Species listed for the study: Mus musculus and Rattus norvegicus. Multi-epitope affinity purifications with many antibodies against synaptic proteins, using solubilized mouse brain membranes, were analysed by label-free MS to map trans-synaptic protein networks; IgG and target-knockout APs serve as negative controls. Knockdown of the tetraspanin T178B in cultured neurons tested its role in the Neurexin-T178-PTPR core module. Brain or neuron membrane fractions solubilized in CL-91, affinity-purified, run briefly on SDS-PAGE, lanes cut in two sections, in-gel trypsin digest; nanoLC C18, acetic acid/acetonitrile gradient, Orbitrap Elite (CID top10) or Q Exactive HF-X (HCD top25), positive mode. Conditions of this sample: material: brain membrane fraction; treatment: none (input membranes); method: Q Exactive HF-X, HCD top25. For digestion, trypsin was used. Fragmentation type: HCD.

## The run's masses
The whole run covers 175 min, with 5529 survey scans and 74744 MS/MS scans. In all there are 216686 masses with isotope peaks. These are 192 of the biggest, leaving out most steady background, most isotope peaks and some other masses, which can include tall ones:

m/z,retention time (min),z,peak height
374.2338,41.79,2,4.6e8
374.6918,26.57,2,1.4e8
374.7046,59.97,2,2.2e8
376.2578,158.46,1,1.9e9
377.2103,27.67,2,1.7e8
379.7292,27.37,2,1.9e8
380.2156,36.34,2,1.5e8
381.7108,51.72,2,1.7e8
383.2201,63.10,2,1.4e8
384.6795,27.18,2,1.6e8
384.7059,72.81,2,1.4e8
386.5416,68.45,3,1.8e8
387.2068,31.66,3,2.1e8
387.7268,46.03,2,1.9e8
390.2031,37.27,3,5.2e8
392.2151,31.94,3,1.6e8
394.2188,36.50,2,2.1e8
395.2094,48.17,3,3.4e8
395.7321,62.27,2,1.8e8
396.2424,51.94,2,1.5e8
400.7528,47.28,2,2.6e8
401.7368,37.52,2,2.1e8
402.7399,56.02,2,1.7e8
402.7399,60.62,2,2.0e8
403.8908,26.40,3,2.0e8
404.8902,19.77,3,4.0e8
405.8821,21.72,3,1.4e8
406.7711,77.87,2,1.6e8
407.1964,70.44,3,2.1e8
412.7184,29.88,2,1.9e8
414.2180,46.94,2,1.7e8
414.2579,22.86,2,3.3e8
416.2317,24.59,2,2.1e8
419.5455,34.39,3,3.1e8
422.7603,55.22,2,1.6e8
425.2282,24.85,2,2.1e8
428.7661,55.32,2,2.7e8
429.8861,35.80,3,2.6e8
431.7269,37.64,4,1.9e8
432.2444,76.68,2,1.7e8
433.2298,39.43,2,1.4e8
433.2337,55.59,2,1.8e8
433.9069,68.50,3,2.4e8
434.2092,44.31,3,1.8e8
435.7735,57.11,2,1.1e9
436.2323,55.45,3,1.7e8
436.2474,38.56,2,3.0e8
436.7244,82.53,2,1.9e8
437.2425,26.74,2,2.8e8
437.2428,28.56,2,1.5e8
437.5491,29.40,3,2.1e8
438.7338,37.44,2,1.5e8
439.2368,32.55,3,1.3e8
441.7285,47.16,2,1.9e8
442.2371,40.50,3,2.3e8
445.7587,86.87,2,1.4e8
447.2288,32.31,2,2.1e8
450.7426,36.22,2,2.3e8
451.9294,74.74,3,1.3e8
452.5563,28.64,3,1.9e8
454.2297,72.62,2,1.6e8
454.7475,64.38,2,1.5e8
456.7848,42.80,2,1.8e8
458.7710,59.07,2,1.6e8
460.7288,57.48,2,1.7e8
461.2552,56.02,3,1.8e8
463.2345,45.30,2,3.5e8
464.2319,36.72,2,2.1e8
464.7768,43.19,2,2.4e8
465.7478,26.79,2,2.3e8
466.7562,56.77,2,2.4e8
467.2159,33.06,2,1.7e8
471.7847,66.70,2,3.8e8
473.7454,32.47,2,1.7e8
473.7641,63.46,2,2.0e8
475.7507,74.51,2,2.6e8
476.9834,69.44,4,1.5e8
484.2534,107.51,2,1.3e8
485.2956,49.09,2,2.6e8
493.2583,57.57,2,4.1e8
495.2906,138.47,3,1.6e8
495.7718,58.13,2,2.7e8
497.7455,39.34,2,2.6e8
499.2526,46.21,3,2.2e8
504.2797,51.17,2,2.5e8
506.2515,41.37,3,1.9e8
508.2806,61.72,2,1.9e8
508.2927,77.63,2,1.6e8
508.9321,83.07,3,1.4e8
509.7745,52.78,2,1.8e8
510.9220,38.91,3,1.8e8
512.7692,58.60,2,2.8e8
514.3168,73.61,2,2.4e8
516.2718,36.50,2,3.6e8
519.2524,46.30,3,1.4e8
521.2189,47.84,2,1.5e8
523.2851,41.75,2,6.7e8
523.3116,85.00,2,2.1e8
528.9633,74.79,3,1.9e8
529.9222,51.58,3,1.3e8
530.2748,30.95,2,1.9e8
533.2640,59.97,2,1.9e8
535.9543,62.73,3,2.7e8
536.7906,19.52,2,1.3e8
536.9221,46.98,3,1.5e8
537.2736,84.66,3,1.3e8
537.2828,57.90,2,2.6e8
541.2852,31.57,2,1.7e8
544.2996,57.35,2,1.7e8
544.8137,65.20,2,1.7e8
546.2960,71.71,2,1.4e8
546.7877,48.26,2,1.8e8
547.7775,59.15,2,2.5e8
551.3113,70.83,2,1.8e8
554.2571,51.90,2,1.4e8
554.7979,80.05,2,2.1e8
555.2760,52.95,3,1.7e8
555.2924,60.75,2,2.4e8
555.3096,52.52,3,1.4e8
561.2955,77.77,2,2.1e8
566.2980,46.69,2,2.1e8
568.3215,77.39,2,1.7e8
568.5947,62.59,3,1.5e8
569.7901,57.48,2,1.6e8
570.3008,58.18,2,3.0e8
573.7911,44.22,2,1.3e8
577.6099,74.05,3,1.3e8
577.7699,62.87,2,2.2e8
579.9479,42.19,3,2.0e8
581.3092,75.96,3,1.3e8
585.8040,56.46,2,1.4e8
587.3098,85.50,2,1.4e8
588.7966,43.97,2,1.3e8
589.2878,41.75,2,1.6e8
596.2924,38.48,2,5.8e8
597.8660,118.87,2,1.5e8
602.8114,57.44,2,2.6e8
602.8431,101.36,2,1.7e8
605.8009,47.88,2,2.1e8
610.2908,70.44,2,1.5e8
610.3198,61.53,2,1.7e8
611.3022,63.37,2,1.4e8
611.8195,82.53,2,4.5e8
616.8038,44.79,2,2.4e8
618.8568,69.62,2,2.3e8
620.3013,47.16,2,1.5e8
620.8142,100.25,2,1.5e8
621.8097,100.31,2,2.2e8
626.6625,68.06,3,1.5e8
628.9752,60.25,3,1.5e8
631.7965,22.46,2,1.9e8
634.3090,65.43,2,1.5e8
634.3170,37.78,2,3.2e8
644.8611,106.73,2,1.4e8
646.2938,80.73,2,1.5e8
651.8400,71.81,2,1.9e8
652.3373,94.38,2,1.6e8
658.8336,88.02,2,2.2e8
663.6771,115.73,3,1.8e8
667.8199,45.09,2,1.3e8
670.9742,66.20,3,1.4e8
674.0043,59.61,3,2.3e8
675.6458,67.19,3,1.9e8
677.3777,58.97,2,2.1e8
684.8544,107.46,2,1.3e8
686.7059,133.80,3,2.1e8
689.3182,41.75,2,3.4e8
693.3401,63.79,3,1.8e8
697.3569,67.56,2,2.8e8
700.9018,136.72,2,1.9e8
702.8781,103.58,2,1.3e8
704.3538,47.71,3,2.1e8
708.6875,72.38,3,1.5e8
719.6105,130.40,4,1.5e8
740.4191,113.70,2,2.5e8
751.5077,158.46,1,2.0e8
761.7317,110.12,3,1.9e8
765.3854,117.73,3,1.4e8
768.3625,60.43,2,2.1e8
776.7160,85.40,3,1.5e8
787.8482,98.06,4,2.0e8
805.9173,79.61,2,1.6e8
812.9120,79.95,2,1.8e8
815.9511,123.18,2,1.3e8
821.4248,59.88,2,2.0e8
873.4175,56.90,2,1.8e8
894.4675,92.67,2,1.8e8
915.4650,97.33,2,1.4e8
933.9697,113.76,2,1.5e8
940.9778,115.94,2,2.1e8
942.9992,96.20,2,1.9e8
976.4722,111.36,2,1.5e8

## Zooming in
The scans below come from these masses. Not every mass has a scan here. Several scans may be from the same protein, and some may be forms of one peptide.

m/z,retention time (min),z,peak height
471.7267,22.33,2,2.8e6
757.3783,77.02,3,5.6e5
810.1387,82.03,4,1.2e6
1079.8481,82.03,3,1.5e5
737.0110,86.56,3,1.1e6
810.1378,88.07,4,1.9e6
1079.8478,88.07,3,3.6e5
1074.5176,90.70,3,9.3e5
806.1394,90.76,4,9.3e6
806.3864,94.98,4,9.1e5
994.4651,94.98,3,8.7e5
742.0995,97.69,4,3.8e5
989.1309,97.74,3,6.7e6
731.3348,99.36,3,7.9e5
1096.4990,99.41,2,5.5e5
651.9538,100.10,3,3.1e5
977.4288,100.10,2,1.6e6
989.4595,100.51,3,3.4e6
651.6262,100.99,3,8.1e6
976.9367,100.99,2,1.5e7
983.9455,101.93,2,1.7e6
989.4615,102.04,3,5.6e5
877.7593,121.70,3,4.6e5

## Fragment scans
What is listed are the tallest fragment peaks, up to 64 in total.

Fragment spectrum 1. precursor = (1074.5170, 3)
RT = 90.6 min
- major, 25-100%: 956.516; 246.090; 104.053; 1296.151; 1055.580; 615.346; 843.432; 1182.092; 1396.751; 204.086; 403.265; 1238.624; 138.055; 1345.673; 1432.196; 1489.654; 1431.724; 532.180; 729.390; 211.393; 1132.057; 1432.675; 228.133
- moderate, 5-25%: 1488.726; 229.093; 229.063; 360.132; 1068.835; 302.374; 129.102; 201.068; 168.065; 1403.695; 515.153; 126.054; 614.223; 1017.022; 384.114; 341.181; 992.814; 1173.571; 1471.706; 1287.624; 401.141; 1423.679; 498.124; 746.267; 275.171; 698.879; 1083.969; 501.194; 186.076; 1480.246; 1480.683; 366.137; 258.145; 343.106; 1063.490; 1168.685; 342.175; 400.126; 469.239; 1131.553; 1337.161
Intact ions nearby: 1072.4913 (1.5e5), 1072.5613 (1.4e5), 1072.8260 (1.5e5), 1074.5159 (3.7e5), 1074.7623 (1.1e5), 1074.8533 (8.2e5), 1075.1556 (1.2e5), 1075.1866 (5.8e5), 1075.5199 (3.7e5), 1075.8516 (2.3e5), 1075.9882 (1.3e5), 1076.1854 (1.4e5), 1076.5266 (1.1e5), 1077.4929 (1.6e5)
Peak assignments: 275.171 [y2 +QK], 403.265 [y3 +K], 615.346 [y5 +PD], 729.390 [y6 +N], 843.432 [y7 +N], 956.516 [y8 +I], 1055.580 [y9 +V], 1168.685 [y10 +L], 1396.751 [y13 +GGN], 698.879 [y13 2+], 1017.022 [y18 2+], 1131.553 [y20 2+ +ND], 1182.092 [y21 2+ +T], 1238.624 [y22 2+ +L], 1296.151 [y23 2+ +D], 1345.673 [y24 2+ +V], 1431.724 [y26 2+ +GD], 1488.726 [y27 2+ +N], 992.814 [y27 3+], 246.090 [b2 +MN], 360.132 [b3 +N], 532.180 [b5 +GD], 746.267 [b7 +VD], 1083.969 [b20 2+], 129.102 [y1-H2O], 258.145 [y2-NH3], 1173.571 [y21-NH3 2+], 1287.624 [y23-NH3 2+], 1337.161 [y24-NH3 2+], 229.063 [b2-NH3], 343.106 [b3-NH3], 400.126 [b4-NH3], 515.153 [b5-NH3], 614.223 [b6-NH3], 1068.835 [precursor-NH3 3+], 228.133 [int. NL], 229.093 [int. NN], 341.181 [int. PDK], 342.175 [int. INN], 401.141 [int. NNGD], 469.239 [int. PDKQ], 104.053 [imm M], 1132.057 [y20 2+ 13C]
Best candidate: MNNGDVDLTNDRYSMVGGNLVINNPDKQK (0.99)
Protein: Contactin-1 (Cntn1, P12960)

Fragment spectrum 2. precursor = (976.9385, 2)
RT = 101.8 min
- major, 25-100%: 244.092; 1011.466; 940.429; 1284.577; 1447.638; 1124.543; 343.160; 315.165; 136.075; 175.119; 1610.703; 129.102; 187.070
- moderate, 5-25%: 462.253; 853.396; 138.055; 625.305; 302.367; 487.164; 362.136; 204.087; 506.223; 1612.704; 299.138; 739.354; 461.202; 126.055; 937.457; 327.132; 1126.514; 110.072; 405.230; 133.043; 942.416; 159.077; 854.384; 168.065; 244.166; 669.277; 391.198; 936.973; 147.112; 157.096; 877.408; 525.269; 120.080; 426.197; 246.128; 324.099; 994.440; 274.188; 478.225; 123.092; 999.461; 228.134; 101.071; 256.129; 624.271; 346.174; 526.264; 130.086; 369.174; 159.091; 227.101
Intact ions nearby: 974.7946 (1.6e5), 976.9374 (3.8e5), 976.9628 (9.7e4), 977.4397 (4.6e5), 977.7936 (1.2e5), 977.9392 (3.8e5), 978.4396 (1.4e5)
Peak assignments: 175.119 [y1 +R], 274.188 [y2 +V], 405.230 [y3 +M], 462.253 [y4 +G], 625.305 [y5 +Y], 739.354 [y6 +N], 853.396 [y7 +N], 940.429 [y8 +S], 1011.466 [y9 +A], 1124.543 [y10 +L], 1284.577 [y11 +C[Carbamidomethyl]], 1447.638 [y12 +Y], 1610.703 [y13 +Y], 187.070 [b2 +DA], 244.092 [b3 +G], 343.160 [b4 +V], 506.223 [b5 +Y], 669.277 [b6 +Y], 994.440 [y9-NH3], 159.077 [a2], 315.165 [a4], 478.225 [a5], 129.102 [int. GV-CO], 157.096 [int. GV], 228.134 [int. AGV], 299.138 [int. YY-CO], 324.099 [int. YC[Carbamidomethyl]], 327.132 [int. YY], 391.198 [int. AGVY], 426.197 [int. VYY], 487.164 [int. YYC[Carbamidomethyl]], 133.043 [imm C(cam)], 136.075 [imm Y]
Best candidate: DAGVYYC[Carbamidomethyl]LASNNYGMVR (0.99)
Protein: Contactin-1 (Cntn1, P12960)

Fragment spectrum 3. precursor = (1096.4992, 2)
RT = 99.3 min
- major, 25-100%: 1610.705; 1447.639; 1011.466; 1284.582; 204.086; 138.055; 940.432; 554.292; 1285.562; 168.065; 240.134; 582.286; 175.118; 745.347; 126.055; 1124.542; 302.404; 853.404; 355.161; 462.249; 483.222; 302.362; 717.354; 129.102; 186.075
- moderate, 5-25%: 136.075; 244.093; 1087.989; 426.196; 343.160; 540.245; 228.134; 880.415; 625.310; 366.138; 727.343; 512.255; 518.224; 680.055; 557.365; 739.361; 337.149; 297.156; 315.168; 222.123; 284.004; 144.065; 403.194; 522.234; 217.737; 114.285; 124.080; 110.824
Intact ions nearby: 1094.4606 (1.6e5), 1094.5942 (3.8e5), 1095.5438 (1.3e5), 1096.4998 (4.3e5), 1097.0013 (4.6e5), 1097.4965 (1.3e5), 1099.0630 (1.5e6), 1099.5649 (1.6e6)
Against scan 2, this peptide measures about 239.12 Da heavier. Shared peaks include that scan's y6, y7, y8, y9, y10, y11, y12 and y13. Shifted by that mass: scan 2's b2 to 426.196 (b4 here), b3 to 483.222 (b5 here), b4 to 582.286 (b6 here), b5 to 745.347 (b7 here).
Peak assignments: 175.118 [y1 +R], 462.249 [y4 +GMV], 625.310 [y5 +Y], 739.361 [y6 +N], 853.404 [y7 +N], 940.432 [y8 +S], 1011.466 [y9 +A], 1124.542 [y10 +L], 1284.582 [y11 +C[Carbamidomethyl]], 1447.639 [y12 +Y], 1610.705 [y13 +Y], 240.134 [b2 +[Gln->pyro-Glu]-QK], 355.161 [b3 +D], 426.196 [b4 +A], 483.222 [b5 +G], 582.286 [b6 +V], 745.347 [b7 +Y], 222.123 [b2-H2O], 337.149 [b3-H2O], 554.292 [a6], 717.354 [a7], 1087.989 [precursor-NH3 2+], 228.134 [int. AGV], 244.093 [int. DAG], 315.168 [int. KDA], 343.160 [int. DAGV], 136.075 [imm Y]
Best candidate: [Gln->pyro-Glu]-QKDAGVYYC[Carbamidomethyl]LASNNYGMVR (0.99)
Protein: Contactin-1 (Cntn1, P12960)

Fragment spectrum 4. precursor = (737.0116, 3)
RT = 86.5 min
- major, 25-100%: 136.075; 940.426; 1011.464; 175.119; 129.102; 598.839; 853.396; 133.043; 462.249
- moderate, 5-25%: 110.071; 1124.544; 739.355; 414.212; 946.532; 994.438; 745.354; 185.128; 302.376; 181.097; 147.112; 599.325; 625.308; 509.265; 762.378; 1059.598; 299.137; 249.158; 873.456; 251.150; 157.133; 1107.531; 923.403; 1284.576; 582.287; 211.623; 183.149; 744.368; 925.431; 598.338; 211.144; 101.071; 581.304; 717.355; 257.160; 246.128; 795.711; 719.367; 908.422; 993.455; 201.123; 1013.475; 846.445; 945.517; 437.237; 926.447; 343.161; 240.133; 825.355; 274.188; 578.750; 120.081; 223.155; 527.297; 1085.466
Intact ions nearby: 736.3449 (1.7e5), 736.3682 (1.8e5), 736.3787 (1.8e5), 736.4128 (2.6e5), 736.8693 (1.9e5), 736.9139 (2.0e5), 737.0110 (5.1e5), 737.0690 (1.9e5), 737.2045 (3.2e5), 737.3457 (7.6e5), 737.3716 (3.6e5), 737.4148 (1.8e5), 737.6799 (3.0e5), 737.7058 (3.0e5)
Compared with scan 3, the neutral mass is about 17.03 Da heavier. The peaks in common include that scan's y4, y5, y6, y7, y8, y9, y10 and y11. Moved by the same mass: that scan's b2 to 257.160, b7 to 762.378.
Peak assignments: 175.119 [y1 +R], 274.188 [y2 +V], 462.249 [y4 +GM], 625.308 [y5 +Y], 739.355 [y6 +N], 853.396 [y7 +N], 940.426 [y8 +S], 1011.464 [y9 +A], 1124.544 [y10 +L], 1284.576 [y11 +C[Carbamidomethyl]], 257.160 [b2 +QK], 762.378 [b7], 925.431 [b8 +Y], 1085.466 [b9 +C[Carbamidomethyl]], 923.403 [y8-NH3], 993.455 [y9-H2O], 994.438 [y9-NH3], 1107.531 [y10-NH3], 240.133 [b2-NH3], 120.081 [b2-H2O 2+], 581.304 [b6-H2O], 582.287 [b6-NH3], 744.368 [b7-H2O], 745.354 [b7-NH3], 908.422 [b8-NH3], 101.071 [a1], 157.133 [int. LA-CO], 185.128 [int. LA], 343.161 [int. DAGV], 133.043 [imm C(cam)], 136.075 [imm Y], 926.447 [b8 13C]
Best candidate: QKDAGVYYC[Carbamidomethyl]LASNNYGMVR (0.99)
Protein: Contactin-1 (Cntn1, P12960)

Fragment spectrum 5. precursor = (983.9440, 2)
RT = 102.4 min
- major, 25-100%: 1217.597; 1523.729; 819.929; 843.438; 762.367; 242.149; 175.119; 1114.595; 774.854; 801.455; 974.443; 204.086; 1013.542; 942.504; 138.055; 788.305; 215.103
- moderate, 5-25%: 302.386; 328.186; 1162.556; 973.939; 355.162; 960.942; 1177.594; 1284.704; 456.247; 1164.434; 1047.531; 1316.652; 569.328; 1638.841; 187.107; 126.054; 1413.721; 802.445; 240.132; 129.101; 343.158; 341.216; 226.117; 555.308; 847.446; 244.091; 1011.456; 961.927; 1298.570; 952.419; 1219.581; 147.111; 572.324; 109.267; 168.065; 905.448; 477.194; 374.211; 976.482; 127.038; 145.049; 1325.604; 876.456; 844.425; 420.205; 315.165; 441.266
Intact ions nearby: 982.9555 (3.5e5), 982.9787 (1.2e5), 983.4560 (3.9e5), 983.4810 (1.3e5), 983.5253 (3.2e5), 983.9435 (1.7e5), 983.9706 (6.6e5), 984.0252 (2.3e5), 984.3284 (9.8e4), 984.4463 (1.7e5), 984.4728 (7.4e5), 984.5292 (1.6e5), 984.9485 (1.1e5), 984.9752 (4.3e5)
Peak assignments: 175.119 [y1 +R], 1011.456 [y9], 1298.570 [y11 +C[Propionamide]L], 244.091 [b3 +DAG], 343.158 [b4 +V], 315.165 [a4]
Best candidate: DAGVYYC[Propionamide]LASNNYGMVR (0.35)
Protein: Contactin-1 (Cntn1, P12960), if the peptide is right

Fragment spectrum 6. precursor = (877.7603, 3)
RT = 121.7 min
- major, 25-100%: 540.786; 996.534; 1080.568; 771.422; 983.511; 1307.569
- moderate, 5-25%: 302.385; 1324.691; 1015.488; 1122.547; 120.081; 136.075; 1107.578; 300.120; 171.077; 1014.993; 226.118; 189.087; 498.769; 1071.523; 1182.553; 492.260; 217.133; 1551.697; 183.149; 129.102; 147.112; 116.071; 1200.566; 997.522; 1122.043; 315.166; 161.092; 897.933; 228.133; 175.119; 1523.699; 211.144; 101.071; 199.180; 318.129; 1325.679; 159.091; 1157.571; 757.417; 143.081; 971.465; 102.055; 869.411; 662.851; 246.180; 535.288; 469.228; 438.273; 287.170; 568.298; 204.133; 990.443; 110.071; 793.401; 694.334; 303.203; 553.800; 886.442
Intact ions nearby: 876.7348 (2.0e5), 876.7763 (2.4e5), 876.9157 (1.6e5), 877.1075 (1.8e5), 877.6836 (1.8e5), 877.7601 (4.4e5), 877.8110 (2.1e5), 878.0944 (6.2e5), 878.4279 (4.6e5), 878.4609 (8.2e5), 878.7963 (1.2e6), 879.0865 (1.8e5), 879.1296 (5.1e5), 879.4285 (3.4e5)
Peak assignments: 147.112 [y1 +K], 246.180 [y2 +V], 757.417 [y6], 983.511 [y8 +PE], 492.260 [y8 2+], 1080.568 [y9 +P], 540.786 [y9 2+], 1324.691 [y11 +PF], 662.851 [y11 2+], 897.933 [y15 2+], 971.465 [y16 2+ +F], 1014.993 [y17 2+ +S], 1071.523 [y18 2+ +L], 1122.043 [y19 2+ +T], 1157.571 [y20 2+ +A], 189.087 [b2 +ST], 318.129 [b3 +E], 1307.569 [b12], 1551.697 [b14 +PF], 129.102 [y1-H2O], 171.077 [b2-H2O], 300.120 [b3-H2O], 161.092 [a2], 1523.699 [a14], 102.055 [imm E], 120.081 [imm F], 136.075 [imm Y], 1015.488 [y17 2+ 13C], 1122.547 [y19 2+ 13C], 1325.679 [y11 13C]
Best candidate: STEATLSFGYLDPFPPEERPEVK plus a sodium ion in place of a proton (+21.982 Da), site not determined (0.90)
Protein: Contactin-1 (Cntn1, P12960)

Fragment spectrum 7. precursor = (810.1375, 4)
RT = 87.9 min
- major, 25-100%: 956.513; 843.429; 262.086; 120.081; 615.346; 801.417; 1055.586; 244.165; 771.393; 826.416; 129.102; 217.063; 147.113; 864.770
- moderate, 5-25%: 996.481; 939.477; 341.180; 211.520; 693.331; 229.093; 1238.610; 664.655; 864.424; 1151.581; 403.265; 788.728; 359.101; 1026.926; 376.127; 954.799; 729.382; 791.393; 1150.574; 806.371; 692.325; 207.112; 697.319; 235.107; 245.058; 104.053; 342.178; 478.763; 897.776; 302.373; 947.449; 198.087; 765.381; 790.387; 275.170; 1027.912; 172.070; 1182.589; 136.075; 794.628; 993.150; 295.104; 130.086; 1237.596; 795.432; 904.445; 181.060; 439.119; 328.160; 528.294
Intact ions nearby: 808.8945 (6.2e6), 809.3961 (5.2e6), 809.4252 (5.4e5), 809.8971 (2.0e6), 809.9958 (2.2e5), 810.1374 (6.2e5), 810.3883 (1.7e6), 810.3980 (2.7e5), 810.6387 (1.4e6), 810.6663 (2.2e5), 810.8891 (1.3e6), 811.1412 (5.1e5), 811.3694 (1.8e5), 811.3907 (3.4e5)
Relative to scan 1, the neutral mass is about 15.99 Da heavier. The peaks in common include scan 1's y2, y3, y5, y6, y7, y8, y9 and y22 2+. Moved by the same mass: that scan's b2 to 262.086, b3 to 376.127.
Peak assignments: 147.113 [y1 +K], 275.170 [y2 +Q], 403.265 [y3 +K], 615.346 [y5 +PD], 729.382 [y6 +N], 843.429 [y7 +N], 956.513 [y8 +I], 478.763 [y8 2+], 1055.586 [y9 +V], 528.294 [y9 2+], 1238.610 [y22 2+], 864.424 [y23 3+ +D], 954.799 [y26 3+ +GDV], 262.086 [b2 +M[Oxidation]N], 376.127 [b3 +N], 129.102 [y1-H2O], 130.086 [y1-NH3], 826.416 [y7-NH3], 939.477 [y8-NH3], 198.087 [b2-CH4SO], 245.058 [b2-NH3], 359.101 [b3-NH3], 1026.926 [b19-NH3 2+], 172.070 [int. NG], 229.093 [int. NN], 328.160 [int. VGGN], 341.180 [int. PDK], 342.178 [int. INN], 104.053 [imm M], 136.075 [imm Y], 864.770 [y23 3+ 13C]
Best candidate: M[Oxidation]NNGDVDLTNDRYSMVGGNLVINNPDKQK (0.90)
Protein: Contactin-1 (Cntn1, P12960)

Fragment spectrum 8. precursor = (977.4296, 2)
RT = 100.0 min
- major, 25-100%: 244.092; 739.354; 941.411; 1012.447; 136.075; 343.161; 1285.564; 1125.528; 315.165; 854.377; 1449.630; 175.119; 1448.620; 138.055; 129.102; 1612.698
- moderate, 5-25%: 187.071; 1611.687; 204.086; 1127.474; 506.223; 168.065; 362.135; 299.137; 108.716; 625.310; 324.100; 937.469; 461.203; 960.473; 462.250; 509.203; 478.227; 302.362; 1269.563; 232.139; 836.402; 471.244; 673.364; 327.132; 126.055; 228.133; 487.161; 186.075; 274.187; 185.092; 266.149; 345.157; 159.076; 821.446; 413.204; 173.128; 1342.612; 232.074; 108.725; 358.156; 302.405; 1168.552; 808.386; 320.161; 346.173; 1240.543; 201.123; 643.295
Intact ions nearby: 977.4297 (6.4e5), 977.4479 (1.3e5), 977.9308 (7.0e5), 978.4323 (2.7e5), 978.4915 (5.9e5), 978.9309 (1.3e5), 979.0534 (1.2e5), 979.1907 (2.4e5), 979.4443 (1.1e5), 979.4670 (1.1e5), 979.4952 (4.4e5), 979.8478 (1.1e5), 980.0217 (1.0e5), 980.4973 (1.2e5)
Relative to scan 2, the neutral mass is about 0.98 Da heavier. Shared peaks include that scan's b3, b4, b5, y1, y2, y4, y5 and y6. Shifted by that mass: scan 2's y7 to 854.377, y8 to 941.411, y9 to 1012.447, y10 to 1125.528, y11 to 1285.564.
Peak assignments: 175.119 [y1 +R], 274.187 [y2 +V], 462.250 [y4 +GM], 625.310 [y5 +Y], 739.354 [y6 +N], 854.377 [y7 +N[Deamidated]], 941.411 [y8 +S], 1012.447 [y9 +A], 1125.528 [y10 +L], 1285.564 [y11 +C[Carbamidomethyl]], 1448.620 [y12 +Y], 1611.687 [y13 +Y], 187.071 [b2 +DA], 244.092 [b3 +G], 343.161 [b4 +V], 506.223 [b5 +Y], 159.076 [a2], 315.165 [a4], 478.227 [a5], 228.133 [int. AGV], 299.137 [int. YY-CO], 320.161 [int. GVY], 324.100 [int. YC[Carbamidomethyl]], 327.132 [int. YY], 345.157 [int. C[Carbamidomethyl]LA], 487.161 [int. YYC[Carbamidomethyl]], 136.075 [imm Y], 1449.630 [y12 13C], 1612.698 [y13 13C]
Best candidate: DAGVYYC[Carbamidomethyl]LASN[Deamidated]NYGMVR (0.95)
Protein: Contactin-1 (Cntn1, P12960)

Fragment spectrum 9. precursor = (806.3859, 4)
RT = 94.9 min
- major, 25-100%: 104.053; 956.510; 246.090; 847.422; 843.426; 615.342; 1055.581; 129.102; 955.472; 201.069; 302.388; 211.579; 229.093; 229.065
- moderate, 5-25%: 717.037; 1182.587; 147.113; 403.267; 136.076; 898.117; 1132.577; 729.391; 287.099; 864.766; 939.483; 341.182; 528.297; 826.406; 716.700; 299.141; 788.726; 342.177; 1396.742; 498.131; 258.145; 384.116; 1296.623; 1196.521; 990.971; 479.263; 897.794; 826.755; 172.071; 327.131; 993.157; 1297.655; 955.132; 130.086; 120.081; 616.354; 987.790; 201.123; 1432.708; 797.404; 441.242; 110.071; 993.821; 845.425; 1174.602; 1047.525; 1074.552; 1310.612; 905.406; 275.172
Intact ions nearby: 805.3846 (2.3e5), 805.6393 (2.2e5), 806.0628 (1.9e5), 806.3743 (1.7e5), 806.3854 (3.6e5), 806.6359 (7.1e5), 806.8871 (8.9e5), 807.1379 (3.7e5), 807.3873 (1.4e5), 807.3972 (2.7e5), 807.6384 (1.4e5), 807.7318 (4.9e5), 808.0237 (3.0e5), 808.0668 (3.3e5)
Against scan 1, the neutral mass is about 0.99 Da heavier. Shared peaks include scan 1's y2, y3, y5, y6, y7, y8, y9 and y13. Shifted by that mass, divided by the ion's charge: that scan's y21 2+ to 1182.587, y23 2+ to 1296.623, y27 3+ to 993.157.
Peak assignments: 147.113 [y1 +K], 275.172 [y2 +Q], 403.267 [y3 +K], 615.342 [y5 +PD], 729.391 [y6 +N], 843.426 [y7 +N], 956.510 [y8 +I], 1055.581 [y9 +V], 528.297 [y9 2+], 1396.742 [y13], 1074.552 [y19 2+], 716.700 [y19 3+], 1182.587 [y21 2+ +TN[Deamidated]], 788.726 [y21 3+], 826.406 [y22 3+ +L], 1296.623 [y23 2+ +D], 864.766 [y23 3+], 897.794 [y24 3+ +V], 955.132 [y26 3+ +GD], 993.157 [y27 3+ +N], 246.090 [b2 +MN], 129.102 [y1-H2O], 130.086 [y1-NH3], 258.145 [y2-NH3], 939.483 [y8-NH3], 229.065 [b2-NH3], 172.071 [int. NG], 229.093 [int. NN], 287.099 [int. NGD], 327.131 [int. NPD], 341.182 [int. PDK], 342.177 [int. INN], 441.242 [int. VINN], 104.053 [imm M], 136.076 [imm Y], 616.354 [y5 13C], 717.037 [y19 3+ 13C], 898.117 [y24 3+ 13C], 955.472 [y26 3+ 13C]
Best candidate: MNNGDVDLTN[Deamidated]DRYSMVGGNLVINNPDKQK (0.70) / MNN[Deamidated]GDVDLTNDRYSMVGGNLVINNPDKQK (0.25)
Protein: Contactin-1 (Cntn1, P12960)

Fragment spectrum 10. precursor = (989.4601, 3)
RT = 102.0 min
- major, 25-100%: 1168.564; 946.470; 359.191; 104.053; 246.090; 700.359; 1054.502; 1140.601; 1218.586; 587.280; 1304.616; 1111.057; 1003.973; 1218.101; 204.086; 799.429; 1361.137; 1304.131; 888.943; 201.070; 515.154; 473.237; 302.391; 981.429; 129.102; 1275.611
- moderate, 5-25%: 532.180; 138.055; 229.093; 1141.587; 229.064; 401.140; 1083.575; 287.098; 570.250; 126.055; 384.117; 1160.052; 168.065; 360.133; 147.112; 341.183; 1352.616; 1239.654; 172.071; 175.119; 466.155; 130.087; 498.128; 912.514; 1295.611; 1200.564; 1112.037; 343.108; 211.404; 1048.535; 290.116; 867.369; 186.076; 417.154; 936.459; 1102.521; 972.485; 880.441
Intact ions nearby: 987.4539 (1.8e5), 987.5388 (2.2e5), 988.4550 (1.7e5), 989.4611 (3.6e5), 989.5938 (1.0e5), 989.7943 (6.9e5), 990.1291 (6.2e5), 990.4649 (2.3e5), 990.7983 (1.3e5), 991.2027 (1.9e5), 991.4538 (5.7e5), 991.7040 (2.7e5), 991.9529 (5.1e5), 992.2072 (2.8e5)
Against scan 1, this peptide measures about 255.17 Da lighter. Shared peaks include that scan's b2, b3 and b5. Moved by the same mass, divided by the ion's charge: scan 1's y20 2+ to 1003.973 (y18 2+ here), y21 2+ to 1054.502 (y19 2+ here), y22 2+ to 1111.057 (y20 2+ here), y23 2+ to 1168.564 (y21 2+ here), y24 2+ to 1218.101 (y22 2+ here).
Peak assignments: 147.112 [y1 +K], 359.191 [y3 +PD], 473.237 [y4 +N], 587.280 [y5 +N], 700.359 [y6 +I], 799.429 [y7 +V], 912.514 [y8 +L], 1083.575 [y10 +GN], 1140.601 [y11 +G], 1239.654 [y12 +V], 888.943 [y16 2+], 946.470 [y17 2+ +D], 1003.973 [y18 2+ +N[Deamidated]], 1054.502 [y19 2+ +T], 1111.057 [y20 2+ +L], 1168.564 [y21 2+ +D], 1218.101 [y22 2+ +V], 1275.611 [y23 2+ +D], 1304.131 [y24 2+ +G], 1361.137 [y25 2+ +N], 246.090 [b2 +MN], 360.133 [b3 +N], 417.154 [b4 +G], 532.180 [b5 +D], 129.102 [y1-H2O], 130.087 [y1-NH3], 341.183 [y3-H2O], 570.250 [y5-NH3], 880.441 [y16-NH3 2+], 1102.521 [y20-NH3 2+], 1160.052 [y21-NH3 2+], 1352.616 [y25-NH3 2+], 229.064 [b2-NH3], 343.108 [b3-NH3], 515.154 [b5-NH3], 172.071 [int. NG], 229.093 [int. NN], 287.098 [int. NGD], 401.140 [int. NNGD], 104.053 [imm M], 1141.587 [y11 13C], 1218.586 [y22 2+ 13C], 1304.616 [y24 2+ 13C]
Best candidate: MNNGDVDLTN[Deamidated]DRYSMVGGNLVINNPDK (0.98)
Protein: Contactin-1 (Cntn1, P12960)

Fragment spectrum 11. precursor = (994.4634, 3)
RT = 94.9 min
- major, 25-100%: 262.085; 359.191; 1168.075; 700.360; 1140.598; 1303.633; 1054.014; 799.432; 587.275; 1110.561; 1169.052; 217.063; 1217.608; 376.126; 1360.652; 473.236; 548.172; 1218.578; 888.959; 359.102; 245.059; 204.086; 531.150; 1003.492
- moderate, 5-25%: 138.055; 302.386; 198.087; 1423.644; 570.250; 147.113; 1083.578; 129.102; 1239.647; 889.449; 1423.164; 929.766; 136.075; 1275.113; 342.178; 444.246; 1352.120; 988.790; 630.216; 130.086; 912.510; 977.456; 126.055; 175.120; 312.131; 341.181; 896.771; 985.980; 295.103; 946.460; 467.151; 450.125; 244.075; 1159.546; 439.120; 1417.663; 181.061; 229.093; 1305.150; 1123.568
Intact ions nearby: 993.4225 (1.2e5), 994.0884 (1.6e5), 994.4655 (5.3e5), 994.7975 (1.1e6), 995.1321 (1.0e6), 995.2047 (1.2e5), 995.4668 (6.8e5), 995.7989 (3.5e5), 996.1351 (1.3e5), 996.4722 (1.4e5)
Relative to scan 7, this peptide measures about 256.15 Da lighter. Recurring here: that scan's b2, b3 and y1. Shifted by that mass: that scan's y5 to 359.191 (y3 here), y6 to 473.236 (y4 here), y7 to 587.275 (y5 here), y8 to 700.360 (y6 here), y9 to 799.432 (y7 here).
Peak assignments: 147.113 [y1 +K], 359.191 [y3 +PD], 473.236 [y4 +N], 587.275 [y5 +N], 700.360 [y6 +I], 799.432 [y7 +V], 912.510 [y8 +L], 1083.578 [y10 +GN], 1140.598 [y11 +G], 1239.647 [y12 +V], 888.959 [y16 2+], 946.460 [y17 2+ +D], 1003.492 [y18 2+ +N], 1054.014 [y19 2+ +T], 1110.561 [y20 2+ +L], 1168.075 [y21 2+ +D], 1217.608 [y22 2+ +V], 1275.113 [y23 2+ +D], 1303.633 [y24 2+ +G], 1417.663 [y26 2+ +NN], 262.085 [b2 +M[Oxidation]N], 376.126 [b3 +N], 548.172 [b5 +GD], 129.102 [y1-H2O], 130.086 [y1-NH3], 341.181 [y3-H2O], 570.250 [y5-NH3], 1123.568 [y11-NH3], 1159.546 [y21-NH3 2+], 198.087 [b2-CH4SO], 244.075 [b2-H2O], 245.059 [b2-NH3], 312.131 [b3-CH4SO], 359.102 [b3-NH3], 531.150 [b5-NH3], 630.216 [b6-NH3], 1352.120 [b25-NH3 2+], 988.790 [precursor-NH3 3+], 229.093 [int. NN], 342.178 [int. INN], 136.075 [imm Y], 889.449 [y16 2+ 13C]
Best candidate: M[Oxidation]NNGDVDLTNDRYSMVGGNLVINNPDK (0.99)
Protein: Contactin-1 (Cntn1, P12960)

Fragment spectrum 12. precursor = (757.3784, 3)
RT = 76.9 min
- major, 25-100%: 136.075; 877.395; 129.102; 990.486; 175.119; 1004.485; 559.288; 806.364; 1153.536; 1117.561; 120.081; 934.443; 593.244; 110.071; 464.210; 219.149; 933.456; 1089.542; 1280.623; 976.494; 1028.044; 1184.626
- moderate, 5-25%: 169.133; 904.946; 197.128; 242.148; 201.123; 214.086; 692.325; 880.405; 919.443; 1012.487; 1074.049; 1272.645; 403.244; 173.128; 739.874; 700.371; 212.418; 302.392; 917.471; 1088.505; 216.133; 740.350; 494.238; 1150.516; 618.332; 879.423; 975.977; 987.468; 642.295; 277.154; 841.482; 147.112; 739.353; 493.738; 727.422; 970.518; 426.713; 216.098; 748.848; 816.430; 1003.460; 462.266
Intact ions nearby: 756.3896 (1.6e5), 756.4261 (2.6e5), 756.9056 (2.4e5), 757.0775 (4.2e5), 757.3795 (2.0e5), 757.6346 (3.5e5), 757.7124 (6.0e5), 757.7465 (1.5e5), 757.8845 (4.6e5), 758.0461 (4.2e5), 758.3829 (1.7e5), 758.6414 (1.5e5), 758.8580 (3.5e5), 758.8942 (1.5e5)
Peak assignments: 175.119 [y1 +R], 464.210 [y4 +SSD], 593.244 [y5 +E], 692.325 [y6 +V], 806.364 [y7 +N], 877.395 [y8 +A], 990.486 [y9 +I], 1153.536 [y10 +Y], 934.443 [y17 2+], 403.244 [b3 +RFV], 618.332 [b5 +SQ], 1004.485 [b9], 1117.561 [b10 +L], 559.288 [b10 2+], 1280.623 [b11 +Y], 987.468 [b9-NH3], 493.738 [b9-H2O 2+], 494.238 [b9-NH3 2+], 976.494 [a9], 216.098 [int. SQ], 277.154 [int. LY], 120.081 [imm F], 136.075 [imm Y]
Best candidate: RFVSQTNGNLYIANVESSDR (0.99)
Protein: Contactin-1 (Cntn1, P12960)

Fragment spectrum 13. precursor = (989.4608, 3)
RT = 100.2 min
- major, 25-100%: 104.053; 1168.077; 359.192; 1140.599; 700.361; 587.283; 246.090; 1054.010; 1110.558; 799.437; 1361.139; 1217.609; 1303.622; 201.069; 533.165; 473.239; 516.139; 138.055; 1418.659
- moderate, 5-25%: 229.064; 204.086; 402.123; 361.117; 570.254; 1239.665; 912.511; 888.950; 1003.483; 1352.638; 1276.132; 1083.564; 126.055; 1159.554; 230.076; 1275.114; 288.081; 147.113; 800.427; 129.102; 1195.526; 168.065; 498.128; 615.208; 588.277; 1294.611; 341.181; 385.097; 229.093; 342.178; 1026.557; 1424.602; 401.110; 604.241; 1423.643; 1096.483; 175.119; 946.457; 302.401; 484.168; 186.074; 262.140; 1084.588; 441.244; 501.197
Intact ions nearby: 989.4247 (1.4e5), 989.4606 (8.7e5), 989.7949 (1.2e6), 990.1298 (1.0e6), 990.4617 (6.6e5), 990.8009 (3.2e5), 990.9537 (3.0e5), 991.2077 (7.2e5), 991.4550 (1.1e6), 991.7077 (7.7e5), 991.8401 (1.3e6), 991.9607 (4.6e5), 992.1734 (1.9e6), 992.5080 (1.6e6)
Same precursor as scan 10, but 2 min earlier. A modification may sit on another residue here, which would move the fragments between the two sites. Recurring here: scan 10's y7, y8, y10, y11, y12, y16 2+, y17 2+ and y25 2+.
Peak assignments: 147.113 [y1 +K], 262.140 [y2 +D], 359.192 [y3 +P], 473.239 [y4 +N], 587.283 [y5 +N], 700.361 [y6 +I], 799.437 [y7 +V], 912.511 [y8 +L], 1026.557 [y9 +N], 1083.564 [y10 +G], 1140.599 [y11 +G], 1239.665 [y12 +V], 888.950 [y16 2+], 946.457 [y17 2+ +D], 1003.483 [y18 2+ +N], 1054.010 [y19 2+ +T], 1110.558 [y20 2+ +L], 1168.077 [y21 2+ +D], 1217.609 [y22 2+ +V], 1275.114 [y23 2+ +D], 1303.622 [y24 2+ +G], 1361.139 [y25 2+ +N[Deamidated]], 246.090 [b2 +MN], 361.117 [b3 +N[Deamidated]], 533.165 [b5 +GD], 129.102 [y1-H2O], 341.181 [y3-H2O], 570.254 [y5-NH3], 1159.554 [y21-NH3 2+], 1294.611 [y24-H2O 2+], 1352.638 [y25-NH3 2+], 229.064 [b2-NH3], 401.110 [b4-NH3], 516.139 [b5-NH3], 615.208 [b6-NH3], 229.093 [int. NN], 230.076 [int. NN[Deamidated]], 288.081 [int. N[Deamidated]GD], 342.178 [int. INN], 402.123 [int. NN[Deamidated]GD], 441.244 [int. VINN], 104.053 [imm M], 588.277 [y5 13C], 800.427 [y7 13C]
Best candidate: MNN[Deamidated]GDVDLTNDRYSMVGGNLVINNPDK (0.99)
Protein: Contactin-1 (Cntn1, P12960)

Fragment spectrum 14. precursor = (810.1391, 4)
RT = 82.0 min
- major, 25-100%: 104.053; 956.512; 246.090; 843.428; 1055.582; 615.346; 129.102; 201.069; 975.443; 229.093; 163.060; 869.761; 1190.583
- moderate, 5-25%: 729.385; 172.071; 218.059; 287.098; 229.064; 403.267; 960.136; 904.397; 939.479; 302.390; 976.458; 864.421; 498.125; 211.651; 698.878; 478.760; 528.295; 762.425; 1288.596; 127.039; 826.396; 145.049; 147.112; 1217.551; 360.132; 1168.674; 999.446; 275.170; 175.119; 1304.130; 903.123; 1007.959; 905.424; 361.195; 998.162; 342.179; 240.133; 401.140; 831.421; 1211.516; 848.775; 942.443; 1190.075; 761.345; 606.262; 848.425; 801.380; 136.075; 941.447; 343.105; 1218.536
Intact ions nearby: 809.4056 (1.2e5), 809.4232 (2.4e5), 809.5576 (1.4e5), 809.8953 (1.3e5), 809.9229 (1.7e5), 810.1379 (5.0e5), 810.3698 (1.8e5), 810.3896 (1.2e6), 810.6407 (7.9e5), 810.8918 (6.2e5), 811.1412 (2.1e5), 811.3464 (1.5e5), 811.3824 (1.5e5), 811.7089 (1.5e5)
Same precursor as scan 7, but 6 min earlier. A modification may sit on another residue here, which would move the fragments between the two sites. Shared peaks include that scan's y3, y5, y6, y7, y8, y8 2+, y9 and y9 2+.
Peak assignments: 147.112 [y1 +K], 275.170 [y2 +Q], 403.267 [y3 +K], 615.346 [y5 +PD], 729.385 [y6 +N], 843.428 [y7 +N], 956.512 [y8 +I], 478.760 [y8 2+], 1055.582 [y9 +V], 528.295 [y9 2+], 1168.674 [y10 +L], 698.878 [y13 2+ +GGN], 1190.075 [y21 2+], 831.421 [y22 3+ +L], 1304.130 [y23 2+ +D], 869.761 [y23 3+], 960.136 [y26 3+ +GDV], 246.090 [b2 +MN], 360.132 [b3 +N], 129.102 [y1-H2O], 826.396 [y7-NH3], 939.479 [y8-NH3], 229.064 [b2-NH3], 343.105 [b3-NH3], 172.071 [int. NG], 229.093 [int. NN], 287.098 [int. NGD], 342.179 [int. INN], 401.140 [int. NNGD], 104.053 [imm M], 136.075 [imm Y], 1190.583 [y21 2+ 13C]
Best candidate: MNNGDVDLTNDRYSM[Oxidation]VGGNLVINNPDKQK (0.99)
Protein: Contactin-1 (Cntn1, P12960)

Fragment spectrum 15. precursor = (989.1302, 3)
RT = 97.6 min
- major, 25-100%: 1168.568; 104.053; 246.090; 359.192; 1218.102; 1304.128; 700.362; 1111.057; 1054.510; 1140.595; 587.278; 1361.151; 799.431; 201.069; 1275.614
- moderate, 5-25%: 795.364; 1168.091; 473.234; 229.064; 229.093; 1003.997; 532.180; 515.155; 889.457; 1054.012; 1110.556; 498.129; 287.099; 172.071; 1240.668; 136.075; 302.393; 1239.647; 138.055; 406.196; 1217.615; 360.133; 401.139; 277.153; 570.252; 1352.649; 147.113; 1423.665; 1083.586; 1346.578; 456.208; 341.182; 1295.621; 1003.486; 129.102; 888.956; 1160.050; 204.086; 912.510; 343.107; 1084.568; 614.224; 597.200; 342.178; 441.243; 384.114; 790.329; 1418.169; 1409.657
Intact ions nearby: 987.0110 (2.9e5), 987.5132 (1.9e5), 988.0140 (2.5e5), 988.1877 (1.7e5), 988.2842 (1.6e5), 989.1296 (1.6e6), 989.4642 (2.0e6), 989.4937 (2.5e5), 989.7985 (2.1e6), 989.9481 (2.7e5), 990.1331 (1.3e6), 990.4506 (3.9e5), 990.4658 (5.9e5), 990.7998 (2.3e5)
Compared with scan 10, this peptide measures about 0.99 Da lighter. Recurring here: that scan's y4, y5, y6, y7, y8, y10, y11 and y16 2+. Shifted by that mass, divided by the ion's charge: scan 10's y18 2+ to 1003.486, y19 2+ to 1054.012, y20 2+ to 1110.556, y22 2+ to 1217.615.
Peak assignments: 147.113 [y1 +K], 359.192 [y3 +PD], 473.234 [y4 +N], 587.278 [y5 +N], 700.362 [y6 +I], 799.431 [y7 +V], 912.510 [y8 +L], 1083.586 [y10 +GN], 1140.595 [y11 +G], 888.956 [y16 2+], 1003.486 [y18 2+ +ND], 1054.012 [y19 2+ +T], 1110.556 [y20 2+ +L], 1217.615 [y22 2+ +VD], 246.090 [b2 +MN], 360.133 [b3 +N], 532.180 [b5 +GD], 129.102 [y1-H2O], 341.182 [y3-H2O], 456.208 [y4-NH3], 570.252 [y5-NH3], 229.064 [b2-NH3], 343.107 [b3-NH3], 515.155 [b5-NH3], 614.224 [b6-NH3], 172.071 [int. NG], 229.093 [int. NN], 287.099 [int. NGD], 342.178 [int. INN], 401.139 [int. NNGD], 441.243 [int. VINN], 104.053 [imm M], 136.075 [imm Y], 889.457 [y16 2+ 13C], 1003.997 [y18 2+ 13C]
Best candidate: MNNGDVDLTNDRYSMVGGNLVINNPDK (0.99)
Protein: Contactin-1 (Cntn1, P12960)

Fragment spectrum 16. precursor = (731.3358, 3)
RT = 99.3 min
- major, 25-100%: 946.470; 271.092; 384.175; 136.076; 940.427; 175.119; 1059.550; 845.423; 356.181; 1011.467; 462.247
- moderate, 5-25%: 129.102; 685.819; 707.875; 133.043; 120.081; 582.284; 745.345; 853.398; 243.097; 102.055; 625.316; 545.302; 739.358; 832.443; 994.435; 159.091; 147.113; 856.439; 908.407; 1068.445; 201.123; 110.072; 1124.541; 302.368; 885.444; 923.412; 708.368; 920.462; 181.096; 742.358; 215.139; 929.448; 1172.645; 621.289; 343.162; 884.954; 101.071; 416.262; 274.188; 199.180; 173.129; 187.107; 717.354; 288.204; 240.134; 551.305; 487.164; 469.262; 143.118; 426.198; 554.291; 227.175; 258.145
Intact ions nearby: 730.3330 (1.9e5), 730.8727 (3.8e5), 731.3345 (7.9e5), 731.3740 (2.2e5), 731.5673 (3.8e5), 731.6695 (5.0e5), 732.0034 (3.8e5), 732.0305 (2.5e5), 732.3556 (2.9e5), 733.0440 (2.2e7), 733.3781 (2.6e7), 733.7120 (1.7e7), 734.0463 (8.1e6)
Same neutral mass as scan 3, at another charge and at about the same time. The peaks in common include scan 3's y1, y4, y5, y6, y7, y8, y9 and y10.
Peak assignments: 175.119 [y1 +R], 274.188 [y2 +V], 462.247 [y4 +GM], 625.316 [y5 +Y], 739.358 [y6 +N], 853.398 [y7 +N], 940.427 [y8 +S], 1011.467 [y9 +A], 1124.541 [y10 +L], 240.134 [b2 +[Gln->pyro-Glu]-QK], 426.198 [b4 +DA], 582.284 [b6 +GV], 745.345 [b7 +Y], 908.407 [b8 +Y], 1068.445 [b9 +C[Carbamidomethyl]], 923.412 [y8-NH3], 994.435 [y9-NH3], 554.291 [a6], 717.354 [a7], 343.162 [int. DAGV], 487.164 [int. YYC[Carbamidomethyl]], 101.071 [imm Q], 133.043 [imm C(cam)], 136.076 [imm Y]
Best candidate: [Gln->pyro-Glu]-QKDAGVYYC[Carbamidomethyl]LASNNYGMVR (0.99)
Protein: Contactin-1 (Cntn1, P12960)

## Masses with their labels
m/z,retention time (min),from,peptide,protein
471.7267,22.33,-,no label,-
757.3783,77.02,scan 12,RFVSQTNGNLYIANVESSDR,Cntn1
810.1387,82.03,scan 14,MNNGDVDLTNDRYSM[Oxidation]VGGNLVINNPDKQK,Cntn1
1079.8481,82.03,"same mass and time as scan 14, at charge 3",MNNGDVDLTNDRYSM[Oxidation]VGGNLVINNPDKQK,Cntn1
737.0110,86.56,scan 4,QKDAGVYYC[Carbamidomethyl]LASNNYGMVR,Cntn1
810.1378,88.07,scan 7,M[Oxidation]NNGDVDLTNDRYSMVGGNLVINNPDKQK,Cntn1
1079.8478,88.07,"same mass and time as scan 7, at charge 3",M[Oxidation]NNGDVDLTNDRYSMVGGNLVINNPDKQK,Cntn1
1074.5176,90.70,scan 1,MNNGDVDLTNDRYSMVGGNLVINNPDKQK,Cntn1
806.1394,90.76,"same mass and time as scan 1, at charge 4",MNNGDVDLTNDRYSMVGGNLVINNPDKQK,Cntn1
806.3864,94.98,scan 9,MNNGDVDLTN[Deamidated]DRYSMVGGNLVINNPDKQK (site uncertain),Cntn1
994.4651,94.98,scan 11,M[Oxidation]NNGDVDLTNDRYSMVGGNLVINNPDK,Cntn1
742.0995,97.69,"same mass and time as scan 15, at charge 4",MNNGDVDLTNDRYSMVGGNLVINNPDK,Cntn1
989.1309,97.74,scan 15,MNNGDVDLTNDRYSMVGGNLVINNPDK,Cntn1
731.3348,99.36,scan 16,[Gln->pyro-Glu]-QKDAGVYYC[Carbamidomethyl]LASNNYGMVR,Cntn1
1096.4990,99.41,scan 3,[Gln->pyro-Glu]-QKDAGVYYC[Carbamidomethyl]LASNNYGMVR,Cntn1
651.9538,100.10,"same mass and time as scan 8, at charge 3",DAGVYYC[Carbamidomethyl]LASN[Deamidated]NYGMVR,Cntn1
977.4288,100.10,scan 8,DAGVYYC[Carbamidomethyl]LASN[Deamidated]NYGMVR,Cntn1
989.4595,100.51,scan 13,MNN[Deamidated]GDVDLTNDRYSMVGGNLVINNPDK,Cntn1
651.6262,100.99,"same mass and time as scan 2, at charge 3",DAGVYYC[Carbamidomethyl]LASNNYGMVR,Cntn1
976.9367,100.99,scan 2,DAGVYYC[Carbamidomethyl]LASNNYGMVR,Cntn1
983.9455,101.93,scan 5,DAGVYYC[Propionamide]LASNNYGMVR (only a guess),"Cntn1, if the peptide is right"
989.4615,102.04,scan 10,MNNGDVDLTN[Deamidated]DRYSMVGGNLVINNPDK,Cntn1
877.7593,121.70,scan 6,"STEATLSFGYLDPFPPEERPEVK and a sodium ion in place of a proton (+21.982 Da), position not fixed by the fragments",Cntn1

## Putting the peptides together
- Scans 1, 2, 3, 4, 6, 7, 8, 9, 10, 11, 12, 13, 14, 15 and 16: 6 peptides of Contactin-1 (Cntn1, P12960). These scans cover residues 79-147 and 187-206 of its 1020 residues. Scan 5 may belong here too.